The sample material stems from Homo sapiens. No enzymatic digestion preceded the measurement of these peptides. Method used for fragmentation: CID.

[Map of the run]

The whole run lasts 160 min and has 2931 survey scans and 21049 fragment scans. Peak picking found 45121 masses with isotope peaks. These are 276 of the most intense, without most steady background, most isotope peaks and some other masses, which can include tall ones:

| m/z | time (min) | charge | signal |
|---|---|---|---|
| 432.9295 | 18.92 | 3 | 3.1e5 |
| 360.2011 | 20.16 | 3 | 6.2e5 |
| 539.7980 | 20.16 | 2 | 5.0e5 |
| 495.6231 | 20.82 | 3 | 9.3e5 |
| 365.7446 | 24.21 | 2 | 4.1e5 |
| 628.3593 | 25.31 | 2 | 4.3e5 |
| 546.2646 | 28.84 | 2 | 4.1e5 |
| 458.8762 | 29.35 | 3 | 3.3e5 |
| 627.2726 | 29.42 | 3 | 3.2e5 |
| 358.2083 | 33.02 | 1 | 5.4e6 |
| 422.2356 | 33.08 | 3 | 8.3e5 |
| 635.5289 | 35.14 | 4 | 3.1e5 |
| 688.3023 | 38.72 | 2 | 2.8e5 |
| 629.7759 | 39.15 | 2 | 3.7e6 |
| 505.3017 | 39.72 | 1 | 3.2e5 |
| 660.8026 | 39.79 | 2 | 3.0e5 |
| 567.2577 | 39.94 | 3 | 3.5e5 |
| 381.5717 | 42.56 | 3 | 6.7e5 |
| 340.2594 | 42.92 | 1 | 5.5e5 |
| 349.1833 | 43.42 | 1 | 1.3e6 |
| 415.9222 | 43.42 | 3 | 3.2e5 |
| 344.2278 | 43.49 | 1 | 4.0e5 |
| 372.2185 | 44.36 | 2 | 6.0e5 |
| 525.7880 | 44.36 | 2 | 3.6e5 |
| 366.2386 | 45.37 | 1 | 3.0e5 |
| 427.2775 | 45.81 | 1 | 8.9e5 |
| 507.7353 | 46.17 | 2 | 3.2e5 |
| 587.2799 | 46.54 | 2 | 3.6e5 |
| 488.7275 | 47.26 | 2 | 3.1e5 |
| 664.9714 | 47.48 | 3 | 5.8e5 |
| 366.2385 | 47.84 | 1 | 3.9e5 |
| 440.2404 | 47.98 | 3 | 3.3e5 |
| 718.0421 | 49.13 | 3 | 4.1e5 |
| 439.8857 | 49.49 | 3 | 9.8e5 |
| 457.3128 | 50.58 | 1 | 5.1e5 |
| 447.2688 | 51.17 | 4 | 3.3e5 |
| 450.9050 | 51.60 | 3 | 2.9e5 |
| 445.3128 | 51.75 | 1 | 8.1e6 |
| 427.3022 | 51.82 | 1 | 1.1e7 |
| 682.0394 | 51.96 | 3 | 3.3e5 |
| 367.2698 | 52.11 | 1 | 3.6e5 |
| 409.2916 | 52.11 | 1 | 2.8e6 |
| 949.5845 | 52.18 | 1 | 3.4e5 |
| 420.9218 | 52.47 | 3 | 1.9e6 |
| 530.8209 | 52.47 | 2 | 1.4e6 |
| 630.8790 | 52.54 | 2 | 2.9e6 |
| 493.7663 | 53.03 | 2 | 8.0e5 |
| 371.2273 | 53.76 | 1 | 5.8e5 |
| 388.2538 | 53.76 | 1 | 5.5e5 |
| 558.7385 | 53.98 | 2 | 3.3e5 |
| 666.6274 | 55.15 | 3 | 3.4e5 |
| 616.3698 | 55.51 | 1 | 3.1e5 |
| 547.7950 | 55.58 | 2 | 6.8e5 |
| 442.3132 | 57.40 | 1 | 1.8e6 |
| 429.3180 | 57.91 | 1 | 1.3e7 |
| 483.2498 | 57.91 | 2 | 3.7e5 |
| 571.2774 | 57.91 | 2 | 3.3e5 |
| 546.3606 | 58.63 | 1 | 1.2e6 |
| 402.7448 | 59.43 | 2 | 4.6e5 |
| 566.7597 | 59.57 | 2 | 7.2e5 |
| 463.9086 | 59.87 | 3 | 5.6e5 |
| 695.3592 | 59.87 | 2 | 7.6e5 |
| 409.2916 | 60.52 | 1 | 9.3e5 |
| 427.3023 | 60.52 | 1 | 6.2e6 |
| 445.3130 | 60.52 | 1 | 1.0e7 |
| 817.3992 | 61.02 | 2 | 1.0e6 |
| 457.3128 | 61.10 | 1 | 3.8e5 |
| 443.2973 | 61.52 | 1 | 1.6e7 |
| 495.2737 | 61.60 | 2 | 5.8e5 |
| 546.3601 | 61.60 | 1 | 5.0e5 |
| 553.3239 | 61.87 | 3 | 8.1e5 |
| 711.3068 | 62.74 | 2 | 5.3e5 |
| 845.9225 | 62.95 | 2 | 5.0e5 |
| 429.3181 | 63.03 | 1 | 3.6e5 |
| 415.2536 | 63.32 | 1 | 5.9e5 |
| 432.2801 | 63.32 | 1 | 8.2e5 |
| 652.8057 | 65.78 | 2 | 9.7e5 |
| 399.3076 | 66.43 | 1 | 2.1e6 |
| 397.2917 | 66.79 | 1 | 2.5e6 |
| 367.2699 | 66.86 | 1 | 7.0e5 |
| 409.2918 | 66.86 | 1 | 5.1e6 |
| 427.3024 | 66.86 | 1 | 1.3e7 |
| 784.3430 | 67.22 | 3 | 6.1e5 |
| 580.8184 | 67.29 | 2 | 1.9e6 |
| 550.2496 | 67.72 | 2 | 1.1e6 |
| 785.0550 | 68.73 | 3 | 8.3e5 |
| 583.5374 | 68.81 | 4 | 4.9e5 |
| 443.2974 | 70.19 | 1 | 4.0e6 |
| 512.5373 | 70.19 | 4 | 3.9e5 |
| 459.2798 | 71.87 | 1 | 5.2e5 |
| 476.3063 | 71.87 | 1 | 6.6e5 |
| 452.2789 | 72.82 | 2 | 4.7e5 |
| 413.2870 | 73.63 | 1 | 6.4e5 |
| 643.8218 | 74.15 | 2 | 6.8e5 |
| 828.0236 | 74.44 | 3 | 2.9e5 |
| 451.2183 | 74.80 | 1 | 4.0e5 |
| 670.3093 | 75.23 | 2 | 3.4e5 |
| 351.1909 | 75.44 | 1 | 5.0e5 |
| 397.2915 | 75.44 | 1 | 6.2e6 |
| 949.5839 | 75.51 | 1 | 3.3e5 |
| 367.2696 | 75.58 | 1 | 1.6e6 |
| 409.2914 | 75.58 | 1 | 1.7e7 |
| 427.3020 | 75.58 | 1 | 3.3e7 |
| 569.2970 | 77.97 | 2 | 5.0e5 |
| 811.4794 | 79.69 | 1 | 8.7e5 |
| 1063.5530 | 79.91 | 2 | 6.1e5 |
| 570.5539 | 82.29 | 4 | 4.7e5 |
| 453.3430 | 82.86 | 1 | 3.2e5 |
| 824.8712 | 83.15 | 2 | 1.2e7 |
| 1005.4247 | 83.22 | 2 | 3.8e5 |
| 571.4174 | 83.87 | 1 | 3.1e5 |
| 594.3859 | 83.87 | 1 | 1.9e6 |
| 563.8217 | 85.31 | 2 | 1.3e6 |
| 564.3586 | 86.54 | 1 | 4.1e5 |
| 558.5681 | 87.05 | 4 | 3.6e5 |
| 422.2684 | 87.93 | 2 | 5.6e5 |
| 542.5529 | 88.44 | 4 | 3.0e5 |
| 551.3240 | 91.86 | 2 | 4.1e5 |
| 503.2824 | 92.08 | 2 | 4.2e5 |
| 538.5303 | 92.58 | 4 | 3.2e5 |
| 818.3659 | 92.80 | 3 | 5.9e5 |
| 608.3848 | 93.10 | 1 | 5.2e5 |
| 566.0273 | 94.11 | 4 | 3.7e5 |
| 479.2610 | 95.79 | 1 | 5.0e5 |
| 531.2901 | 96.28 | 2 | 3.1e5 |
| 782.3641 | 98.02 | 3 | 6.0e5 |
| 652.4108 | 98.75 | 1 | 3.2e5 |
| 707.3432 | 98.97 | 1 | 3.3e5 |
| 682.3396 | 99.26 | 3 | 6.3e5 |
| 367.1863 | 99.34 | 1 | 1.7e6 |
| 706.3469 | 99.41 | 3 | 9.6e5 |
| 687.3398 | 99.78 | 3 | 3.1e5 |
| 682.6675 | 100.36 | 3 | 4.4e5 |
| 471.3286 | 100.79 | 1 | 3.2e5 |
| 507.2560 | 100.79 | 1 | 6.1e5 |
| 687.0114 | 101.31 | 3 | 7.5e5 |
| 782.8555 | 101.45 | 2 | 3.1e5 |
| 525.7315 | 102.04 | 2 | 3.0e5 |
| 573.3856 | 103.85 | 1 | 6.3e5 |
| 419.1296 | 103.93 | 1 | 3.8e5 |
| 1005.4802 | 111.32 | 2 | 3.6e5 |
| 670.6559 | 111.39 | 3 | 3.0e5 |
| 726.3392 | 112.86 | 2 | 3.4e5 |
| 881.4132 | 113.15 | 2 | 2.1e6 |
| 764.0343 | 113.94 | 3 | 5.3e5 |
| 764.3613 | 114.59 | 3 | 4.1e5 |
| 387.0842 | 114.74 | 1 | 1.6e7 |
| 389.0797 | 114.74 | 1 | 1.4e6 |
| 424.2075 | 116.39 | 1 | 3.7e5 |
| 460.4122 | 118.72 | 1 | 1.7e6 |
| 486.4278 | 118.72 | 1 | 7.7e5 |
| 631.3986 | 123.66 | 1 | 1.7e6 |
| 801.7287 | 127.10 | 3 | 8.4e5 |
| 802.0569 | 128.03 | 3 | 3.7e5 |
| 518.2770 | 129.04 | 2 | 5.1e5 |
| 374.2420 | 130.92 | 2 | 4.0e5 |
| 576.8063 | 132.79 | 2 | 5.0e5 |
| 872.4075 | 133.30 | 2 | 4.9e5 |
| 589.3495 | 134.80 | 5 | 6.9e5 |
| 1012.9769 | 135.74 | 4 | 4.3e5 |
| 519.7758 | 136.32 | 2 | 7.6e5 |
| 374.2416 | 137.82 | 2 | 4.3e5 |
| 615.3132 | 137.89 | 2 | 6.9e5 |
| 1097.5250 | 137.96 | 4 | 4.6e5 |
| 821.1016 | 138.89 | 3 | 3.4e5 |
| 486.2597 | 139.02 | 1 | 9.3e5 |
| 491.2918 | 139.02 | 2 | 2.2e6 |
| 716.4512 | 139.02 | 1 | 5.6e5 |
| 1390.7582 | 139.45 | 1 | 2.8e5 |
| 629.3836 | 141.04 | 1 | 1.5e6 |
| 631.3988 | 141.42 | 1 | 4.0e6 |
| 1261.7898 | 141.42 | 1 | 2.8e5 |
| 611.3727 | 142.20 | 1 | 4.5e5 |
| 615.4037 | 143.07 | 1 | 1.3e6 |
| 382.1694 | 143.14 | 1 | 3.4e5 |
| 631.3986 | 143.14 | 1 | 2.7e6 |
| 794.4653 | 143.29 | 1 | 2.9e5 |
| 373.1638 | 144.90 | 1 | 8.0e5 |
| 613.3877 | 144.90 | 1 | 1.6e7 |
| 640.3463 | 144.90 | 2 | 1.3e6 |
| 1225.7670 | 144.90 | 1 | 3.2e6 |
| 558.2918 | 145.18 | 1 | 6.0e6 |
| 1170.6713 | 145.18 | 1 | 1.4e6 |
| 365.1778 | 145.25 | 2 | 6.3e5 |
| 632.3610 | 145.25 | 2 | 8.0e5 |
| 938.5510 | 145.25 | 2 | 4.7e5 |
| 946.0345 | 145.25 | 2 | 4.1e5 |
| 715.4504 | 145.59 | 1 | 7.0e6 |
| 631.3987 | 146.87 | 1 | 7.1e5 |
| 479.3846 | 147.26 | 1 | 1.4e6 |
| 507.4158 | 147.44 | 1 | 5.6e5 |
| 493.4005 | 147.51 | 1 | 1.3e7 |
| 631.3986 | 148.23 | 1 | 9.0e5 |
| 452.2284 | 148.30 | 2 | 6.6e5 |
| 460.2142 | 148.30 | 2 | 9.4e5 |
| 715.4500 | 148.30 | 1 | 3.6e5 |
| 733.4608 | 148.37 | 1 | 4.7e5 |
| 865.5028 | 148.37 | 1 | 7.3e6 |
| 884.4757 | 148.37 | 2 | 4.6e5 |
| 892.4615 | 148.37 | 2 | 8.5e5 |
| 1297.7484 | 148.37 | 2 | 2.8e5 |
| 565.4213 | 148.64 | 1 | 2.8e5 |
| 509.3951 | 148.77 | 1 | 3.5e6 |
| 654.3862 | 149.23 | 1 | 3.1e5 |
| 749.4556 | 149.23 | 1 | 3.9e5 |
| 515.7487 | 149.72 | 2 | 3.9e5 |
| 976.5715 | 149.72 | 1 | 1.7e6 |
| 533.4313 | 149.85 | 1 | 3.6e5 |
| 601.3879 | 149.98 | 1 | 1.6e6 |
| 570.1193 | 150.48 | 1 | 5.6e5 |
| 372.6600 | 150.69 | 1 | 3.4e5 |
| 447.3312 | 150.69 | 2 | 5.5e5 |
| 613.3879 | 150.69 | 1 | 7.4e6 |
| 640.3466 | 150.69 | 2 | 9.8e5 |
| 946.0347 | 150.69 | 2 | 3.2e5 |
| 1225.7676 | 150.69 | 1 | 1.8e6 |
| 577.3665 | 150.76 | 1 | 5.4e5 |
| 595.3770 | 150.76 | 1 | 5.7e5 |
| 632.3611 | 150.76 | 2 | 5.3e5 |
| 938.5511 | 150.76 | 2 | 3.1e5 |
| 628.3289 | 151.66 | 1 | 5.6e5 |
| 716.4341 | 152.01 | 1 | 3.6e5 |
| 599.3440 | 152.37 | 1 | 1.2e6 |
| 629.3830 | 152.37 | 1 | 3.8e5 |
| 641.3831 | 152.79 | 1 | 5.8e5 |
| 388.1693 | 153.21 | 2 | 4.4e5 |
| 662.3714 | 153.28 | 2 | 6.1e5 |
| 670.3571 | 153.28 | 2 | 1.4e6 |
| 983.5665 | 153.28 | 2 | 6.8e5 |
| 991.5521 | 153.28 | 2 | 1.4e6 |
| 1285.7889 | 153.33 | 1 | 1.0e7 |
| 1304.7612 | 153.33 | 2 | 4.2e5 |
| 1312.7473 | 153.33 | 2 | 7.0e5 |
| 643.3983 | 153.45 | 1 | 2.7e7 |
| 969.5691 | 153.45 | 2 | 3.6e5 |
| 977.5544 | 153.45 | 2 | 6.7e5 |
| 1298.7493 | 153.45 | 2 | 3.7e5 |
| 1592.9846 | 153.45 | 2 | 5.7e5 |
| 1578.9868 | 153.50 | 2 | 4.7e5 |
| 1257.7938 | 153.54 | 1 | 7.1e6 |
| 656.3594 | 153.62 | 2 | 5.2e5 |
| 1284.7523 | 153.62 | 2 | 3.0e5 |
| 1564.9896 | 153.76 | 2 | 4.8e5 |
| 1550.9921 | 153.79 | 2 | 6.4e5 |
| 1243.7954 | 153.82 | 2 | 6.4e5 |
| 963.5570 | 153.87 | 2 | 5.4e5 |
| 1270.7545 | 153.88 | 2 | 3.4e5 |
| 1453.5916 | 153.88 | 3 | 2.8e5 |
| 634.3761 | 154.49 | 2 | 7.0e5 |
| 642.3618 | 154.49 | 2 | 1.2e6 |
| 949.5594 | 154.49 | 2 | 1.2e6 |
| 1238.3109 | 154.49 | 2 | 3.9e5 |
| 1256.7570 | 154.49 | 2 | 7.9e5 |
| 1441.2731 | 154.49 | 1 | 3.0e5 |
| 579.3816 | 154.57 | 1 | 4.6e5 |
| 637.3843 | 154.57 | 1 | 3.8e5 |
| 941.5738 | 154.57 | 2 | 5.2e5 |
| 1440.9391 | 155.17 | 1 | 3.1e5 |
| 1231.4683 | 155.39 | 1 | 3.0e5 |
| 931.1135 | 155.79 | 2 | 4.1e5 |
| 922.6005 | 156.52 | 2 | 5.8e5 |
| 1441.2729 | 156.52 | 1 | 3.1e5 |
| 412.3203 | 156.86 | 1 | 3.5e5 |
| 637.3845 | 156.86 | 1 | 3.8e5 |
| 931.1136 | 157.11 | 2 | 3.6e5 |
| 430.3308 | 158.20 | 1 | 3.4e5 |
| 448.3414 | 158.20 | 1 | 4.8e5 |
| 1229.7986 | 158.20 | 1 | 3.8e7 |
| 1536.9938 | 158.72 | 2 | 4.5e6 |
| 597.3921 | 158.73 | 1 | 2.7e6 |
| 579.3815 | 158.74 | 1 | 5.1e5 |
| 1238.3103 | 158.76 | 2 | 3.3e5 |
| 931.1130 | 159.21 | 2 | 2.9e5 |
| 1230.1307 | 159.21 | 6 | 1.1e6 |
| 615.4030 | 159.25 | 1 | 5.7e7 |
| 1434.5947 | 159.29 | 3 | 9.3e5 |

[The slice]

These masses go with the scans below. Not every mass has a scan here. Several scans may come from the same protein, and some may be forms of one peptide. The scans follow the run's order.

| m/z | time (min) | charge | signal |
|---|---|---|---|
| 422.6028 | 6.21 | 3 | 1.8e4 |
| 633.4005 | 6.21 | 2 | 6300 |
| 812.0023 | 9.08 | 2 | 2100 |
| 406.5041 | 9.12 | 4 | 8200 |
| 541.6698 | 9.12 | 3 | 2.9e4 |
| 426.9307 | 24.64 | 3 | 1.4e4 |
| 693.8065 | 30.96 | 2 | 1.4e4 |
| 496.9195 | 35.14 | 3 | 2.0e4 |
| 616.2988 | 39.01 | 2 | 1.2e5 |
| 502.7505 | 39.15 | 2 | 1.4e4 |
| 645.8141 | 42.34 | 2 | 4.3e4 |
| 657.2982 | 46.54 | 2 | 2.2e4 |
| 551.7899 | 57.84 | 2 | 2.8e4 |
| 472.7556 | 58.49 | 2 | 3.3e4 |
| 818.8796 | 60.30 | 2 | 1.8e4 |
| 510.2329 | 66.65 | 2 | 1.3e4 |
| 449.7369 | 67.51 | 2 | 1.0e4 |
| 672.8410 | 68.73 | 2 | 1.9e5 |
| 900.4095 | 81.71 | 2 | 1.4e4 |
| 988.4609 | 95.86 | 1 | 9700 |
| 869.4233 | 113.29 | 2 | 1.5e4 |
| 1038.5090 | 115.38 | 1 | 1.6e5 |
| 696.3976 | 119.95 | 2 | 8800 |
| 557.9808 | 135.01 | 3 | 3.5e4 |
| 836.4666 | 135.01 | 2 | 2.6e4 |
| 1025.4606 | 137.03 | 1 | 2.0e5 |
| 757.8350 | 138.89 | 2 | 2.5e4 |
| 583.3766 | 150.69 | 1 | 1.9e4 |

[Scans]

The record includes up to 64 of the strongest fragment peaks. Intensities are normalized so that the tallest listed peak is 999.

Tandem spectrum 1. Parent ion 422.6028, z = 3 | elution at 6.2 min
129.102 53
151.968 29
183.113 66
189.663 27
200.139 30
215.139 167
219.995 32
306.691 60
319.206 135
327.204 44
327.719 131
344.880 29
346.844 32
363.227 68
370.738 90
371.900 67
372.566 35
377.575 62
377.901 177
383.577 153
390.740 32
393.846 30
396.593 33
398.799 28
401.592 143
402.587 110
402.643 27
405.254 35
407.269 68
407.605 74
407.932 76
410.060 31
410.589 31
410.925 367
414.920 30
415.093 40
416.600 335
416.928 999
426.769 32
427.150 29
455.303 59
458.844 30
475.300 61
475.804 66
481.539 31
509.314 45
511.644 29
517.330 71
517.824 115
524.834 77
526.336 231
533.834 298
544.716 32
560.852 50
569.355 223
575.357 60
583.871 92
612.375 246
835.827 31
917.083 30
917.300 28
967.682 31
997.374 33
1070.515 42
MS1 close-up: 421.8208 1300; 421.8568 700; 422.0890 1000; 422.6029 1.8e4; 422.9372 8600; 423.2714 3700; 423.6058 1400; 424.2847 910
Ion assignments: 215.139 [y2] | 612.375 [y6] | 306.691 [y6 2+] | 370.738 [y7 2+] | 533.834 [y10 2+] | 569.355 [y11 2+] | 200.139 [b2] | 526.336 [b5] | 327.719 [b6 2+] | 475.804 [b9 2+] | 524.834 [y10-H2O 2+] | 183.113 [b2-NH3] | 509.314 [b5-NH3] | 319.206 [b6-NH3 2+] | 517.330 [b10-H2O 2+] | 517.824 [b10-NH3 2+] | 416.600 [precursor-H2O 3+] | 416.928 [precursor-NH3 3+] | 327.204 [internal PTK]
Best candidate: KAPTKKPKATPV (0.99)
Protein: Histone H1.0 (H1-0, P07305)

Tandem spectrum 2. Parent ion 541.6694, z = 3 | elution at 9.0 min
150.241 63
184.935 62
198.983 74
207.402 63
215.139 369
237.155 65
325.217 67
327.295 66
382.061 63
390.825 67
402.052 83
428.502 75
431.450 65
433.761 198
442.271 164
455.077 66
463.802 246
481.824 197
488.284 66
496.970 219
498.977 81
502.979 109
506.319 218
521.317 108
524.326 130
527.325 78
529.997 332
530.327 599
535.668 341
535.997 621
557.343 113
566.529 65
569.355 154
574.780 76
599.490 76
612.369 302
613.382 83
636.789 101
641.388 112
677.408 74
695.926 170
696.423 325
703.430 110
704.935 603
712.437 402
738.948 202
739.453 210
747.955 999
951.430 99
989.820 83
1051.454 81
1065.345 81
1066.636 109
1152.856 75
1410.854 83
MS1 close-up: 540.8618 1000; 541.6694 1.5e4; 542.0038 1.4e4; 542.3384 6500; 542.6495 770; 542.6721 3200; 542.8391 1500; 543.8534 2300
Relative to scan 1, the neutral mass is about 357.20 Da heavier. The peaks in common include that scan's y2, y6 and y11 2+. Shifted by that mass, divided by the ion's charge: that scan's b2 to 557.343 (b6 here), b6 2+ to 506.319 (b10 2+ here), y10 2+ to 712.437 (y14 2+ here).
Ion assignments: 215.139 [y2] | 612.369 [y6] | 569.355 [y11 2+] | 712.437 [y14 2+] | 747.955 [y15 2+] | 557.343 [b6] | 442.271 [b9 2+] | 506.319 [b10 2+] | 704.935 [b14 2+] | 703.430 [y14-H2O 2+] | 738.948 [y15-H2O 2+] | 433.761 [b9-NH3 2+] | 695.926 [b14-H2O 2+] | 696.423 [b14-NH3 2+] | 535.668 [precursor-H2O 3+] | 535.997 [precursor-NH3 3+] | 739.453 [y15-H2O 2+ 13C]
Best candidate: KAASKAPTKKPKATPV (0.90)
Protein: Histone H1.0 (H1-0, P07305)

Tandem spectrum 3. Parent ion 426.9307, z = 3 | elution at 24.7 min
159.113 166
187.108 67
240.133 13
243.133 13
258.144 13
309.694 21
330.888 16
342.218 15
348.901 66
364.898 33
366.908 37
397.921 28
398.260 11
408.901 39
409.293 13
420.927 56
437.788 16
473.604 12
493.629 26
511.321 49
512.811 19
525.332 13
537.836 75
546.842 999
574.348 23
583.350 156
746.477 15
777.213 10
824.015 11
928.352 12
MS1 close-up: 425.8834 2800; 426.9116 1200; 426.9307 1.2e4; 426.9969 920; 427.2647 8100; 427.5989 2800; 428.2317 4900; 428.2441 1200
Ion assignments: 309.694 [y5 2+] | 746.477 [y6] | 437.788 [y7 2+] | 511.321 [y8 2+] | 546.842 [y9 2+] | 364.898 [y9 3+] | 397.921 [y10 3+] | 187.108 [b2] | 258.144 [b3] | 574.348 [b10 2+] | 243.133 [y2-H2O] | 537.836 [y9-H2O 2+] | 240.133 [b3-H2O] | 159.113 [a2] | 420.927 [precursor-H2O 3+]
Best candidate: SVAFKKTKKEI (0.99)
Protein: Histone H1.0 (H1-0, P07305)

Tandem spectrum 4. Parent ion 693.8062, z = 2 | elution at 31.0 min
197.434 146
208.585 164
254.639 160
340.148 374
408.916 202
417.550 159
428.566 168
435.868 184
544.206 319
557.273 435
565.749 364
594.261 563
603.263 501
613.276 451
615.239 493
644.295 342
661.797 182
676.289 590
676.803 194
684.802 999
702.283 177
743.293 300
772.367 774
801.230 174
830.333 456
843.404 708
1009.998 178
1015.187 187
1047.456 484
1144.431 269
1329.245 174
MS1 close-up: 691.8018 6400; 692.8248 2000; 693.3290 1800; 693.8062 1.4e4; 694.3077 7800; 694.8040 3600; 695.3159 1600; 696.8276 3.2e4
Ion assignments: 340.148 [y3] | 544.206 [y5] | 615.239 [y6] | 743.293 [y7] | 830.333 [y8] | 557.273 [b6] | 644.295 [b7] | 772.367 [b8] | 843.404 [b9] | 1047.456 [b11] | 603.263 [b13 2+] | 565.749 [b12-H2O 2+] | 594.261 [b13-H2O 2+] | 684.802 [precursor-H2O 2+]
Best candidate: GTNRGASQAGM[Oxidation]TGY (0.90)
Protein: Transgelin-2 (TAGLN2, P37802)

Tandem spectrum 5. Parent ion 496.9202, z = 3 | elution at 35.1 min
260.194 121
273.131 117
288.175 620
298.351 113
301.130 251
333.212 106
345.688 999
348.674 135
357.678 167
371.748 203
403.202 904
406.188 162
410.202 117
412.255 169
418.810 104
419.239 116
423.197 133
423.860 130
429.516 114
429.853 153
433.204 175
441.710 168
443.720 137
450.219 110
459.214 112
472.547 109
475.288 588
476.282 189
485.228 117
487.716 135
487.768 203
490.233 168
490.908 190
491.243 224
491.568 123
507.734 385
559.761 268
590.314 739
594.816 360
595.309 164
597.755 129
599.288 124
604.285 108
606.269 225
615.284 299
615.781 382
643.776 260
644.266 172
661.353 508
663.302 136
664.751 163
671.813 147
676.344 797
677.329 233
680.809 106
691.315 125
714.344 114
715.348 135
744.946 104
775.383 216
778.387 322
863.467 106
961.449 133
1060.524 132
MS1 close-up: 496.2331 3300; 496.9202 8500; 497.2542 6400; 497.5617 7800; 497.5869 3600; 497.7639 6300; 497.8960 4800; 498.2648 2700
Ion assignments: 260.194 [y2] | 475.288 [y4] | 590.314 [y5] | 661.353 [y6] | 775.383 [y7] | 961.449 [y9] | 1060.524 [y10] | 594.816 [y11 2+] | 676.344 [y12 2+] | 301.130 [b2] | 714.344 [b6] | 357.678 [b6 2+] | 450.219 [b8 2+] | 507.734 [b9 2+] | 615.284 [b11 2+] | 671.813 [b12 2+] | 443.720 [y8-H2O 2+] | 348.674 [b6-H2O 2+] | 406.188 [b7-NH3 2+] | 441.710 [b8-NH3 2+] | 606.269 [b11-H2O 2+] | 663.302 [b12-NH3 2+] | 273.131 [a2] | 490.908 [precursor-H2O 3+] | 491.243 [precursor-NH3 3+] | 615.781 [b11 2+ 13C]
Best candidate: HYKVGENADSQIK (0.99)
Protein: Histone H1.0 (H1-0, P07305)

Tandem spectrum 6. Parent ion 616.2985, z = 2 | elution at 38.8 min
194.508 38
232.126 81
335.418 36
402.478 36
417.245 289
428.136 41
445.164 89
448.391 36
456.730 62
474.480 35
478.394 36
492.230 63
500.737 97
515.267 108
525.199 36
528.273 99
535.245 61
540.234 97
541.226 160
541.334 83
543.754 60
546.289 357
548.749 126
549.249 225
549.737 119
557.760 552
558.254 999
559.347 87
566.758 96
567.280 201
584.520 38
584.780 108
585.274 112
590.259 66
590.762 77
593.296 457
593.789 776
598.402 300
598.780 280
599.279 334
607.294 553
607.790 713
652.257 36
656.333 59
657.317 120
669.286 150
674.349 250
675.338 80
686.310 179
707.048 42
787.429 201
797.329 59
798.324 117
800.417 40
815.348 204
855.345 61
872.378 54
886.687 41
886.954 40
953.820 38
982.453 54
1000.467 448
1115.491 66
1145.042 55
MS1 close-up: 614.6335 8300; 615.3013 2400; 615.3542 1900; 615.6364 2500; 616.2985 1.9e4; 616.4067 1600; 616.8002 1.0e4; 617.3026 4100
Ion assignments: 232.126 [y2] | 417.245 [y4] | 546.289 [y5] | 674.349 [y6] | 787.429 [y7] | 515.267 [y9 2+] | 445.164 [b4] | 558.254 [b5] | 686.310 [b6] | 815.348 [b7] | 872.378 [b8] | 1000.467 [b9] | 500.737 [b9 2+] | 557.760 [b10 2+] | 528.273 [y5-H2O] | 656.333 [y6-H2O] | 657.317 [y6-NH3] | 428.136 [b4-NH3] | 540.234 [b5-H2O] | 541.226 [b5-NH3] | 669.286 [b6-NH3] | 797.329 [b7-H2O] | 798.324 [b7-NH3] | 855.345 [b8-NH3] | 982.453 [b9-H2O] | 492.230 [b9-NH3 2+] | 548.749 [b10-H2O 2+] | 549.249 [b10-NH3 2+] | 607.294 [precursor-H2O 2+] | 607.790 [precursor-NH3 2+]
Best candidate: SDNQLQEGKNV (0.99)
Protein: Transgelin-2 (TAGLN2, P37802)

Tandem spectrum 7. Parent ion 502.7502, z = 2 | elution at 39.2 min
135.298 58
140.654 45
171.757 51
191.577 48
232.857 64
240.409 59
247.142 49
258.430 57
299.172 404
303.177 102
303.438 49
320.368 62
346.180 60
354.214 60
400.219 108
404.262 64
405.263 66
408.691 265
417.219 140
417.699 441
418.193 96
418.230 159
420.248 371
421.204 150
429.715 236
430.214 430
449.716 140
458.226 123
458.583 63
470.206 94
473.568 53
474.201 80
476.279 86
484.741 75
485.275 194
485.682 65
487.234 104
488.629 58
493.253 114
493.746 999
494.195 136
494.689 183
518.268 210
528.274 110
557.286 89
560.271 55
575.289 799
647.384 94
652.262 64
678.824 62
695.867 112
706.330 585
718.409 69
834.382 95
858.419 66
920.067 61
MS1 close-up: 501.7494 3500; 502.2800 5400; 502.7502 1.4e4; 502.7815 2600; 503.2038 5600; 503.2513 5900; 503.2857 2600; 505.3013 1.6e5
Ion assignments: 303.177 [y3] | 417.219 [y4] | 518.268 [y5] | 575.289 [y6] | 706.330 [y7] | 834.382 [y8] | 417.699 [y8 2+] | 299.172 [b3] | 430.214 [b4] | 487.234 [b5] | 858.419 [b8] | 429.715 [b8 2+] | 458.226 [b9 2+] | 557.286 [y6-H2O] | 408.691 [y8-H2O 2+] | 470.206 [b5-NH3] | 421.204 [b8-NH3 2+] | 449.716 [b9-NH3 2+] | 493.746 [precursor-H2O 2+]
Best candidate: GLQMGTNRGA (0.99)
Protein: Transgelin-2 (TAGLN2, P37802)

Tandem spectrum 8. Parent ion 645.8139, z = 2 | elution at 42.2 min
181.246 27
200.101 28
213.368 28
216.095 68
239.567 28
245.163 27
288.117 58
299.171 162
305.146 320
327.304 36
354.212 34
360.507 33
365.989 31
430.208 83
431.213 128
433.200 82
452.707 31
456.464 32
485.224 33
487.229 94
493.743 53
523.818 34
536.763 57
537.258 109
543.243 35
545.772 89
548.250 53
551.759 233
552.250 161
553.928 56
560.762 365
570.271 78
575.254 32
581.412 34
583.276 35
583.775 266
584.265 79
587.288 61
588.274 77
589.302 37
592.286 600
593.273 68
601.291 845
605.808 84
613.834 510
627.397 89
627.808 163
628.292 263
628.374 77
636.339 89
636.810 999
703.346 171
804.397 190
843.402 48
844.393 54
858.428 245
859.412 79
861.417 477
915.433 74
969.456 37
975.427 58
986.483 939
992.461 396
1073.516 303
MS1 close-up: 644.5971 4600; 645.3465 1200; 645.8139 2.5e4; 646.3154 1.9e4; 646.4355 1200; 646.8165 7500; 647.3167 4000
Compared with scan 7, this peptide measures about 286.13 Da heavier. Recurring here: scan 7's b3, b4, b5 and b8. Shifted by that mass, divided by the ion's charge: that scan's b9 2+ to 601.291 (b12 2+ here), y3 to 589.302 (y6 here), y4 to 703.346 (y7 here), y5 to 804.397 (y8 here), y6 to 861.417 (y9 here).
Ion assignments: 305.146 [y3] | 433.200 [y5] | 589.302 [y6] | 703.346 [y7] | 804.397 [y8] | 861.417 [y9] | 431.213 [y9 2+] | 992.461 [y10] | 560.762 [y11 2+] | 299.171 [b3] | 430.208 [b4] | 487.229 [b5] | 588.274 [b6] | 858.428 [b8] | 915.433 [b9] | 986.483 [b10] | 493.743 [b10 2+] | 1073.516 [b11] | 537.258 [b11 2+] | 601.291 [b12 2+] | 288.117 [y3-NH3] | 843.402 [y9-H2O] | 844.393 [y9-NH3] | 975.427 [y10-NH3] | 551.759 [y11-H2O 2+] | 552.250 [y11-NH3 2+] | 570.271 [b6-H2O] | 969.456 [b10-NH3] | 485.224 [b10-NH3 2+] | 592.286 [b12-H2O 2+] | 636.810 [precursor-H2O 2+]
Best candidate: GLQMGTNRGASQA (0.99)
Protein: Transgelin-2 (TAGLN2, P37802)

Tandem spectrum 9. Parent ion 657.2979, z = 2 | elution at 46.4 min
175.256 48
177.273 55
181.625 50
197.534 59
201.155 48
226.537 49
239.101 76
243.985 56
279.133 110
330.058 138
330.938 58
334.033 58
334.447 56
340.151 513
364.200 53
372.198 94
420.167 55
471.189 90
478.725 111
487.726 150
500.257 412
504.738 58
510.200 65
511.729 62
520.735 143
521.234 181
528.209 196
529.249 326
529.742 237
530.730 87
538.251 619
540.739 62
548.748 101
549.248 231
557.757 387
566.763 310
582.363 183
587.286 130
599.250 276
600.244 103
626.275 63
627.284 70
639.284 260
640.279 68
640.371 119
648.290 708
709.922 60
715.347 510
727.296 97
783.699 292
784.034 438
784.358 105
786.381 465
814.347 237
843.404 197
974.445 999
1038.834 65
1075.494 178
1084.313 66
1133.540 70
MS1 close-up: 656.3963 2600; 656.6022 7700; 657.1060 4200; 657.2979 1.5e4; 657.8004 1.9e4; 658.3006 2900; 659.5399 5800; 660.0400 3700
Relative to scan 4, the neutral mass is about 73.02 Da lighter. Shared peaks include that scan's y3. Moved by the same mass, divided by the ion's charge: scan 4's b11 to 974.445 (b10 here), b13 2+ to 566.763 (b12 2+ here), y5 to 471.189 (y4 here).
Ion assignments: 239.101 [y2] | 340.151 [y3] | 471.189 [y4] | 528.209 [y5] | 599.250 [y6] | 727.296 [y7] | 814.347 [y8] | 372.198 [b3] | 500.257 [b5] | 587.286 [b6] | 715.347 [b7] | 786.381 [b8] | 843.404 [b9] | 974.445 [b10] | 487.726 [b10 2+] | 1075.494 [b11] | 538.251 [b11 2+] | 566.763 [b12 2+] | 510.200 [y5-H2O] | 540.739 [y11-H2O 2+] | 478.725 [b10-H2O 2+] | 529.249 [b11-H2O 2+] | 529.742 [b11-NH3 2+] | 557.757 [b12-H2O 2+] | 648.290 [precursor-H2O 2+]
Best candidate: TNRGASQAGMTGY (0.99)
Protein: Transgelin-2 (TAGLN2, P37802)

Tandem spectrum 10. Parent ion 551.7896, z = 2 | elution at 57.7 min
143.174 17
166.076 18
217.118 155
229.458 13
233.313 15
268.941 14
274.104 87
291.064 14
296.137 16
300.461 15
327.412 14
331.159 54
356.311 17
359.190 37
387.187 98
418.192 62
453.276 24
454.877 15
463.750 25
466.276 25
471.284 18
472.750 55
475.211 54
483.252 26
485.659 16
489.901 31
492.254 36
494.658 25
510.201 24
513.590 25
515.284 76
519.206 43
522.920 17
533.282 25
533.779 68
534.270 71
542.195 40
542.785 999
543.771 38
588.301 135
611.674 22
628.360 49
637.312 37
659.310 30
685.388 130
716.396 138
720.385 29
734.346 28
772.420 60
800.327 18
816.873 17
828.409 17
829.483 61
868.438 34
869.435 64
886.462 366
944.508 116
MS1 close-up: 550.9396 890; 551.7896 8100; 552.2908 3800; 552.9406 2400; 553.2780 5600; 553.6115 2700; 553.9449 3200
Ion assignments: 217.118 [y2] | 331.159 [y3] | 418.192 [y4] | 475.211 [y5] | 588.301 [y6] | 716.396 [y7] | 829.483 [y8] | 944.508 [y9] | 472.750 [y9 2+] | 274.104 [b3] | 387.187 [b4] | 515.284 [b5] | 628.360 [b6] | 685.388 [b7] | 772.420 [b8] | 886.462 [b9] | 492.254 [b10 2+] | 463.750 [y9-H2O 2+] | 868.438 [b9-H2O] | 869.435 [b9-NH3] | 483.252 [b10-H2O 2+] | 359.190 [a4] | 542.785 [precursor-H2O 2+]
Best candidate: SADLKLGSNPT (0.99)
Protein: Bactericidal permeability-increasing protein (BPI, P17213)

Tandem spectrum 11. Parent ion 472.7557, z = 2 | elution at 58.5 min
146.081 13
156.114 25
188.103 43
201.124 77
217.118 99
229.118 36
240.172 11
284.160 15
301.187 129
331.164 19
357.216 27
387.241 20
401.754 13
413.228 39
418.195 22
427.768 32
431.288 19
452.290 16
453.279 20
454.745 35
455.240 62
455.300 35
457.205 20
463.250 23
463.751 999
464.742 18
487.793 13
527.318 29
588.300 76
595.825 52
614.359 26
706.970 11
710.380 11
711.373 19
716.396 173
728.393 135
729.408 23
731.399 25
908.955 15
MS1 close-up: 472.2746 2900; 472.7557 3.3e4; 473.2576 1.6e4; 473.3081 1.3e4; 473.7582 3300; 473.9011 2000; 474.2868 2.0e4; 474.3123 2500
Compared with scan 10, the neutral mass is about 158.07 Da lighter. Shared peaks include that scan's y2, y3, y4, y6 and y7. Moved by the same mass: that scan's b4 to 229.118 (b2 here), b5 to 357.216 (b3 here), b7 to 527.318 (b5 here), b8 to 614.359 (b6 here), b9 to 728.393 (b7 here).
Ion assignments: 217.118 [y2] | 331.164 [y3] | 418.195 [y4] | 588.300 [y6] | 716.396 [y7] | 229.118 [b2] | 357.216 [b3] | 527.318 [b5] | 614.359 [b6] | 728.393 [b7] | 413.228 [b8 2+] | 457.205 [y5-H2O] | 452.290 [b4-H2O] | 453.279 [b4-NH3] | 710.380 [b7-H2O] | 711.373 [b7-NH3] | 201.124 [a2] | 463.751 [precursor-H2O 2+]
Best candidate: DLKLGSNPT (0.99)
Protein: Bactericidal permeability-increasing protein (BPI, P17213)

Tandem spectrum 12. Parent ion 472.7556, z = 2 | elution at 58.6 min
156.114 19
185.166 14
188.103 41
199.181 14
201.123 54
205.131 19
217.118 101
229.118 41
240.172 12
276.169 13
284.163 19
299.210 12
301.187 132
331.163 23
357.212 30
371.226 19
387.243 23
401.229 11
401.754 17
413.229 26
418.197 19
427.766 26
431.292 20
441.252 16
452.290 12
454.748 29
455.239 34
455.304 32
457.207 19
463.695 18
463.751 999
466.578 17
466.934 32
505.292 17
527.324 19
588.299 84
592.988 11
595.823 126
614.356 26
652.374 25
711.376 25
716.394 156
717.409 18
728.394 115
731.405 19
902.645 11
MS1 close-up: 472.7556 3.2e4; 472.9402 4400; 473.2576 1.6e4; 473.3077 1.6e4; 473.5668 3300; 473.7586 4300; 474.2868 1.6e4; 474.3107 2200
The same precursor as scan 11 and at about the same time. The peaks in common include that scan's b6, b7, b8 2+, y2, y3, y4, y6 and y7.
Ion assignments: 217.118 [y2] | 331.163 [y3] | 418.197 [y4] | 588.299 [y6] | 716.394 [y7] | 229.118 [b2] | 357.212 [b3] | 527.324 [b5] | 614.356 [b6] | 728.394 [b7] | 413.229 [b8 2+] | 457.207 [y5-H2O] | 452.290 [b4-H2O] | 711.376 [b7-NH3] | 201.123 [a2] | 463.751 [precursor-H2O 2+] | 299.210 [internal KLG]
Best candidate: DLKLGSNPT (0.99)
Protein: Bactericidal permeability-increasing protein (BPI, P17213)

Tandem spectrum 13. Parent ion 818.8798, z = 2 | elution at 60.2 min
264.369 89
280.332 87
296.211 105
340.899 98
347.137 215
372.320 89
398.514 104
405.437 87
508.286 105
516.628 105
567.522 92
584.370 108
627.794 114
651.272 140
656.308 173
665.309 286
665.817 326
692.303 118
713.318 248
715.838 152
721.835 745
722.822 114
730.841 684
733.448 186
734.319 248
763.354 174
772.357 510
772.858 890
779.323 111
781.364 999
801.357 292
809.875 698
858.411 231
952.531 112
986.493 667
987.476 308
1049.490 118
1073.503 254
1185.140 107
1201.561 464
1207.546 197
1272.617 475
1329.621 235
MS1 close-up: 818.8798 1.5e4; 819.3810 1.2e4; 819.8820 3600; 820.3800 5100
Against scan 8, this peptide measures about 346.13 Da heavier. Recurring here: that scan's b8, b10 and b11. Shifted by that mass: scan 8's y3 to 651.272 (y7 here), y5 to 779.323 (y9 here), y7 to 1049.490 (y11 here), y9 to 1207.546 (y13 here).
Ion assignments: 651.272 [y7] | 779.323 [y9] | 1049.490 [y11] | 1207.546 [y13] | 858.411 [b8] | 986.493 [b10] | 1073.503 [b11] | 1201.561 [b12] | 1272.617 [b13] | 1329.621 [b14] | 665.309 [b14 2+] | 730.841 [b15 2+] | 781.364 [b16 2+] | 347.137 [y4-H2O] | 627.794 [b13-H2O 2+] | 656.308 [b14-H2O 2+] | 721.835 [b15-H2O 2+] | 772.357 [b16-H2O 2+] | 772.858 [b16-NH3 2+] | 809.875 [precursor-H2O 2+]
Best candidate: GLQMGTNRGASQAGMTG (0.99)
Protein: Transgelin-2 (TAGLN2, P37802)

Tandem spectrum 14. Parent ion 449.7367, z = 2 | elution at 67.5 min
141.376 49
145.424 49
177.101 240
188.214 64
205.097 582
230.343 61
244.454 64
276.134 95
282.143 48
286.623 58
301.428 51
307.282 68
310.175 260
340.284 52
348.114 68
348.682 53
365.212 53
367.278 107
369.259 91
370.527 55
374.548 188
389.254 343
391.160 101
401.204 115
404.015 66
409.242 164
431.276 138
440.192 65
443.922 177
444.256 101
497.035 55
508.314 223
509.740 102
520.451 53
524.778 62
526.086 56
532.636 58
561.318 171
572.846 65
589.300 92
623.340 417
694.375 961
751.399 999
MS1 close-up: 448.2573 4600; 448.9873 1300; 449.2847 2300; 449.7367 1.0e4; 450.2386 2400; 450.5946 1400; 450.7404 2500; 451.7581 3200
Ion assignments: 310.175 [y2] | 409.242 [y3] | 508.314 [y4] | 623.340 [y5] | 694.375 [y6] | 751.399 [y7] | 205.097 [b2] | 276.134 [b3] | 391.160 [b4] | 589.300 [b6] | 177.101 [a2]
Best candidate: FGADVVYK (0.99)
Protein: Bactericidal permeability-increasing protein (BPI, P17213)

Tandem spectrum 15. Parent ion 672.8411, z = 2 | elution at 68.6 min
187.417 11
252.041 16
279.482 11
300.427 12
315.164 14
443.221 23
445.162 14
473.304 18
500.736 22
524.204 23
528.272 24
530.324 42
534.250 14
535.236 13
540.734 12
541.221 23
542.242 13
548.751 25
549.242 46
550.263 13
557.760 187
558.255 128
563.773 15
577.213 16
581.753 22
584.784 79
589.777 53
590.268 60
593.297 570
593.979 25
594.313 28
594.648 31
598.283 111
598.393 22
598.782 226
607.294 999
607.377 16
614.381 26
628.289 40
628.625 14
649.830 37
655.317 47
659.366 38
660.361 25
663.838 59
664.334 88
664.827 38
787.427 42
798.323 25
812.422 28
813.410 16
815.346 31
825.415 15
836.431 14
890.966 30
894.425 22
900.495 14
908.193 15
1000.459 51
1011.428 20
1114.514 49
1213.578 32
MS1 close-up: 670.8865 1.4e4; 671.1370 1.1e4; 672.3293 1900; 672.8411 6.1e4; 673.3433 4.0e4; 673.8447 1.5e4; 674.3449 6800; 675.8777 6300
Compared with scan 6, the neutral mass is about 113.09 Da heavier. The peaks in common include that scan's b4, b5, b7, b9, b9 2+ and b10 2+. Shifted by that mass: scan 6's y4 to 530.324 (y5 here), y5 to 659.366 (y6 here), y6 to 787.427 (y7 here), y7 to 900.495 (y8 here).
Ion assignments: 473.304 [y4] | 530.324 [y5] | 659.366 [y6] | 787.427 [y7] | 900.495 [y8] | 445.162 [b4] | 558.255 [b5] | 815.346 [b7] | 1000.459 [b9] | 500.736 [b9 2+] | 1114.514 [b10] | 557.760 [b10 2+] | 1213.578 [b11] | 607.294 [b11 2+] | 541.221 [b5-NH3] | 798.323 [b7-NH3] | 548.751 [b10-H2O 2+] | 549.242 [b10-NH3 2+] | 598.283 [b11-H2O 2+] | 598.782 [b11-NH3 2+] | 663.838 [precursor-H2O 2+] | 664.334 [precursor-NH3 2+] | 315.164 [internal EGK] | 443.221 [internal QEGK]
Best candidate: SDNQLQEGKNVI (0.99)
Protein: Transgelin-2 (TAGLN2, P37802)

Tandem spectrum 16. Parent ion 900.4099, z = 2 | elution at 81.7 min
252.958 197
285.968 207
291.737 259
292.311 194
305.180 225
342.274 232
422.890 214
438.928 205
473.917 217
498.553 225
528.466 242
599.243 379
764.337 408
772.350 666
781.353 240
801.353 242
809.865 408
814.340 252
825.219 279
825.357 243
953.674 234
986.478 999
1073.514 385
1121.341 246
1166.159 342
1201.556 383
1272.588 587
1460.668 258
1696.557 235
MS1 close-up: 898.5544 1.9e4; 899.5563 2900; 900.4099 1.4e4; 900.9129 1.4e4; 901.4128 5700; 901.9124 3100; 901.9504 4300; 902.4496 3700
Against scan 13, the neutral mass is about 163.06 Da heavier. Recurring here: scan 13's b10, b11, b12 and b16 2+. Moved by the same mass: that scan's y7 to 814.340 (y8 here).
Ion assignments: 599.243 [y6] | 814.340 [y8] | 986.478 [b10] | 1073.514 [b11] | 1201.556 [b12] | 1272.588 [b13] | 1460.668 [b15] | 781.353 [b16 2+] | 809.865 [b17 2+] | 772.350 [b16-H2O 2+] | 801.353 [b17-NH3 2+]
Best candidate: GLQMGTNRGASQAGMTGY (0.90)
Protein: Transgelin-2 (TAGLN2, P37802)

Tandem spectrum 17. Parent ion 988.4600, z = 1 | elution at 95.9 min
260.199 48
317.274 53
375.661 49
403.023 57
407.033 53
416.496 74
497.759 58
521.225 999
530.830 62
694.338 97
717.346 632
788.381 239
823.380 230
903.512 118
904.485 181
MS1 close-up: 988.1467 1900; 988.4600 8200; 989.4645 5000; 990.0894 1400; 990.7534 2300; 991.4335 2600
Ion assignments: 521.225 [y4] | 717.346 [y6] | 788.381 [y7] | 694.338 [b7] | 823.380 [b8]
Best candidate: AEAPVPEEF (0.99)
Protein: Sesquipedalian-2 (PHETA2, Q6ICB4)

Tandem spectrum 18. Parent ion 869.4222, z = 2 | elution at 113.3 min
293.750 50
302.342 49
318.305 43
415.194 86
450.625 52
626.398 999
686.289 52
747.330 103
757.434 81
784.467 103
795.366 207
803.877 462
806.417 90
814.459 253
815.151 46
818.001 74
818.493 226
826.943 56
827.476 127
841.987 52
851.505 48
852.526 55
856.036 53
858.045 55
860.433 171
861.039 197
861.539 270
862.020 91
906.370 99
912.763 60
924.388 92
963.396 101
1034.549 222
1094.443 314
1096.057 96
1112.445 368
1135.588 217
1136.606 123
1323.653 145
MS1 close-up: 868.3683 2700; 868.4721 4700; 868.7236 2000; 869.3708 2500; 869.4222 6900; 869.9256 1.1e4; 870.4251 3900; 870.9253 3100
Ion assignments: 626.398 [y5] | 757.434 [y6] | 814.459 [y7] | 1034.549 [y9] | 1135.588 [y10] | 1323.653 [y12] | 415.194 [b5] | 924.388 [b10] | 1112.445 [b12] | 747.330 [b15 2+] | 803.877 [b16 2+] | 686.289 [b8-H2O] | 906.370 [b10-H2O] | 963.396 [b11-H2O] | 1094.443 [b12-H2O] | 795.366 [b16-NH3 2+] | 860.433 [precursor-H2O 2+]
Best candidate: GASQAGMTGYGMPRQIL (0.99)
Protein: Transgelin-2 (TAGLN2, P37802)

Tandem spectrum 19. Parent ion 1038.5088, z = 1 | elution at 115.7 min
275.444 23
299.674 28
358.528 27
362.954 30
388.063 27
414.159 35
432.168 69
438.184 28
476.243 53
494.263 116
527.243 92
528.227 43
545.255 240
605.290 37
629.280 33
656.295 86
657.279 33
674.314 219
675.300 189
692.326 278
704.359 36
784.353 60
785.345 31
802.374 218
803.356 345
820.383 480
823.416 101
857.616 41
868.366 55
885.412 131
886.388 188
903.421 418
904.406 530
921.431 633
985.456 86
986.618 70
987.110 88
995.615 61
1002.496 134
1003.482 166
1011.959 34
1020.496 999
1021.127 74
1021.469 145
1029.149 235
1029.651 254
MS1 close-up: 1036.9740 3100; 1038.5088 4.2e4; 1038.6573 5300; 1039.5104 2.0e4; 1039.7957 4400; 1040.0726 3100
Ion assignments: 494.263 [y4] | 823.416 [y7] | 432.168 [b4] | 545.255 [b5] | 692.326 [b6] | 820.383 [b7] | 921.431 [b8] | 476.243 [y4-H2O] | 704.359 [y6-H2O] | 414.159 [b4-H2O] | 527.243 [b5-H2O] | 528.227 [b5-NH3] | 674.314 [b6-H2O] | 675.300 [b6-NH3] | 802.374 [b7-H2O] | 803.356 [b7-NH3] | 903.421 [b8-H2O] | 904.406 [b8-NH3] | 1020.496 [precursor-H2O] | 1021.469 [precursor-NH3]
Best candidate: NTTDIFQTV (0.99)
Protein: Transgelin-2 (TAGLN2, P37802)

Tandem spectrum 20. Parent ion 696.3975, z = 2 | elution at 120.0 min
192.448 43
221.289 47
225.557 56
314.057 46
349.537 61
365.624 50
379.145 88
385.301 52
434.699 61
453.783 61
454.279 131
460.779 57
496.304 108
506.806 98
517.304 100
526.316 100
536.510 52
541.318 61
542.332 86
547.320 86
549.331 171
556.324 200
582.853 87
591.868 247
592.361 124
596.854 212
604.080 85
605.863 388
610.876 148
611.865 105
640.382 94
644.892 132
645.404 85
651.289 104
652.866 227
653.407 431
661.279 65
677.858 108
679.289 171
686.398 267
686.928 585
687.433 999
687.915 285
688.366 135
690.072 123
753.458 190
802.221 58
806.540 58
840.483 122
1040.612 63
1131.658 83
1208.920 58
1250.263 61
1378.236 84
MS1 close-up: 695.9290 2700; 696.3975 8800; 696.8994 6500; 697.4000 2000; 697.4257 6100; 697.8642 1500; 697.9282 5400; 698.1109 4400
Ion assignments: 547.320 [y10 2+] | 541.318 [b5] | 640.382 [b6] | 753.458 [b7] | 840.483 [b8] | 1040.612 [b10] | 556.324 [b11 2+] | 605.863 [b12 2+] | 596.854 [b12-H2O 2+]
Best candidate: [Acetyl]-AGKKNVLSSLAVY (0.99)
Protein: SAP30-binding protein (SAP30BP, Q9UHR5)

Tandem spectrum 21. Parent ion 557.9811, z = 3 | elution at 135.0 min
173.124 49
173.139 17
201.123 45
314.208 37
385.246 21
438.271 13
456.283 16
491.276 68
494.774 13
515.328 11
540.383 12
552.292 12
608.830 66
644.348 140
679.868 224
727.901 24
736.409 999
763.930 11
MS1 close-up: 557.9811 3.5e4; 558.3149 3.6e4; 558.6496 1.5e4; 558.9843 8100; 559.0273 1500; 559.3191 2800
Ion assignments: 494.774 [y9 2+] | 552.292 [y10 2+] | 608.830 [y11 2+] | 644.348 [y12 2+] | 679.868 [y13 2+] | 736.409 [y14 2+] | 491.276 [y14 3+] | 201.123 [b2] | 314.208 [b3] | 385.246 [b4] | 456.283 [b5] | 438.271 [b5-H2O]
Best candidate: SILAAIDEASKKLNAQ (0.90)
Protein: Apolipoprotein A-I (APOA1, P15497, Bos taurus), a common contaminant

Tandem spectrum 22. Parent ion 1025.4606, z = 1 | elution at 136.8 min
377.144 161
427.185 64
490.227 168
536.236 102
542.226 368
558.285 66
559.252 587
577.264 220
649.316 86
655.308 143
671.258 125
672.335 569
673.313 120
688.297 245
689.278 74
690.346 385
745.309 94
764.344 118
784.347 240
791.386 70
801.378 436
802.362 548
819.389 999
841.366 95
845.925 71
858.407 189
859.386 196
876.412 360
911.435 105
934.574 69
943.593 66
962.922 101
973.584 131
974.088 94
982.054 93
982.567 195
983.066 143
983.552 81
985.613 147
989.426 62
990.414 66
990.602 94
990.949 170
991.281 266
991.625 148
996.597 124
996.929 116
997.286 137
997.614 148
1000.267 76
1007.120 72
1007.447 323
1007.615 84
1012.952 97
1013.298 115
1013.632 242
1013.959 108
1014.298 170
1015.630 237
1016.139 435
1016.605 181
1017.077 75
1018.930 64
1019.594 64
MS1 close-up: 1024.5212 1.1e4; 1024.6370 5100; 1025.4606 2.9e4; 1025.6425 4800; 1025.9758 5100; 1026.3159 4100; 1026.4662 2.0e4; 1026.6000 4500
Ion assignments: 536.236 [y5] | 649.316 [y6] | 764.344 [y7] | 911.435 [y8] | 377.144 [b3] | 490.227 [b4] | 577.264 [b5] | 690.346 [b6] | 819.389 [b7] | 876.412 [b8] | 559.252 [b5-H2O] | 672.335 [b6-H2O] | 673.313 [b6-NH3] | 801.378 [b7-H2O] | 802.362 [b7-NH3] | 858.407 [b8-H2O] | 859.386 [b8-NH3] | 791.386 [a7] | 1007.447 [precursor-H2O]
Best candidate: NFDLSIEGM (0.99)
Protein: Bactericidal permeability-increasing protein (BPI, P17213)

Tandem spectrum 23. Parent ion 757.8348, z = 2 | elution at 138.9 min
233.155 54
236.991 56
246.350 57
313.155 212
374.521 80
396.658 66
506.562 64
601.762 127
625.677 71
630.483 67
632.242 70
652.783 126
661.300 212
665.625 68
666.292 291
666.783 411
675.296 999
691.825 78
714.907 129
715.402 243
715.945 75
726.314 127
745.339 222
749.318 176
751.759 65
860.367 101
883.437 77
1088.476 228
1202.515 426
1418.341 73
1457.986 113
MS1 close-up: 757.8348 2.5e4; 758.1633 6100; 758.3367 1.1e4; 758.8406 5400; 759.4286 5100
Ion assignments: 313.155 [y2] | 745.339 [b7] | 860.367 [b8] | 1088.476 [b10] | 1202.515 [b11] | 601.762 [b11 2+] | 675.296 [b12 2+] | 666.292 [b12-H2O 2+] | 666.783 [b12-NH3 2+] | 749.318 [precursor-NH3 2+]
Best candidate: KDASDDLDDLNFF (0.99)
Protein: Eukaryotic translation initiation factor 2 subunit 2 (EIF2S2, P20042)

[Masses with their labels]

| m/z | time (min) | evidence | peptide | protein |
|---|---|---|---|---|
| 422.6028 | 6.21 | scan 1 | KAPTKKPKATPV | H1-0 |
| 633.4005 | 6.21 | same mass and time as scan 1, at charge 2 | KAPTKKPKATPV | H1-0 |
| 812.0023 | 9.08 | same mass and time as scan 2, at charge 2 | KAASKAPTKKPKATPV | H1-0 |
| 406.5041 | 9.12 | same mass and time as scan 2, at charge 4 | KAASKAPTKKPKATPV | H1-0 |
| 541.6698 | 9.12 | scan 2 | KAASKAPTKKPKATPV | H1-0 |
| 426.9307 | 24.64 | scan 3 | SVAFKKTKKEI | H1-0 |
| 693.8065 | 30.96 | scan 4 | GTNRGASQAGM[Oxidation]TGY | TAGLN2 |
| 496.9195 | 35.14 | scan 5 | HYKVGENADSQIK | H1-0 |
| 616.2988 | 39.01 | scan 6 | SDNQLQEGKNV | TAGLN2 |
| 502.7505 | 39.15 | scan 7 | GLQMGTNRGA | TAGLN2 |
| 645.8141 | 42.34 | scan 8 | GLQMGTNRGASQA | TAGLN2 |
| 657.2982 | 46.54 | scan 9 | TNRGASQAGMTGY | TAGLN2 |
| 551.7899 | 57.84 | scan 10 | SADLKLGSNPT | BPI |
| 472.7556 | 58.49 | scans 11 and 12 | DLKLGSNPT | BPI |
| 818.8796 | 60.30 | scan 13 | GLQMGTNRGASQAGMTG | TAGLN2 |
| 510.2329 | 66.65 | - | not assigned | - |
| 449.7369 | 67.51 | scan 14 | FGADVVYK | BPI |
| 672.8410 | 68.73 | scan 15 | SDNQLQEGKNVI | TAGLN2 |
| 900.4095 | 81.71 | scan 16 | GLQMGTNRGASQAGMTGY | TAGLN2 |
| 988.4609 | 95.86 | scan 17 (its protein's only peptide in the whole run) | AEAPVPEEF | PHETA2 (rests on one peptide) |
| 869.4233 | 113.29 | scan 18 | GASQAGMTGYGMPRQIL | TAGLN2 |
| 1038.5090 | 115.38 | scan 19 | NTTDIFQTV | TAGLN2 |
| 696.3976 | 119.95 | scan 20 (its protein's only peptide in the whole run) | [Acetyl]-AGKKNVLSSLAVY | SAP30BP (rests on one peptide) |
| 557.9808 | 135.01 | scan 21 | SILAAIDEASKKLNAQ | APOA1 of Bos taurus, a contaminant |
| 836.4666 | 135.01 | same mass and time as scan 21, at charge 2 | SILAAIDEASKKLNAQ | APOA1 of Bos taurus, a contaminant |
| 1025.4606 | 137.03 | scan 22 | NFDLSIEGM | BPI |
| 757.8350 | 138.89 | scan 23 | KDASDDLDDLNFF | EIF2S2 |
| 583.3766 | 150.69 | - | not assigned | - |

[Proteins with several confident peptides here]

- Scans 1, 2, 3 and 5: 4 peptides of Histone H1.0 (H1-0, P07305). These scans cover residues 57-69, 104-114 and 128-143 of its 194 residues.
- Scans 4, 6, 7, 8, 9, 13, 15, 16, 18 and 19: 10 peptides of Transgelin-2 (TAGLN2, P37802). These scans cover residues 106-114 and 163-199 of its 199 residues.
- Scans 10, 11, 12, 14 and 22: 4 peptides of Bactericidal permeability-increasing protein (BPI, P17213). These scans cover residues 134-142, 145-155 and 480-487 of its 487 residues.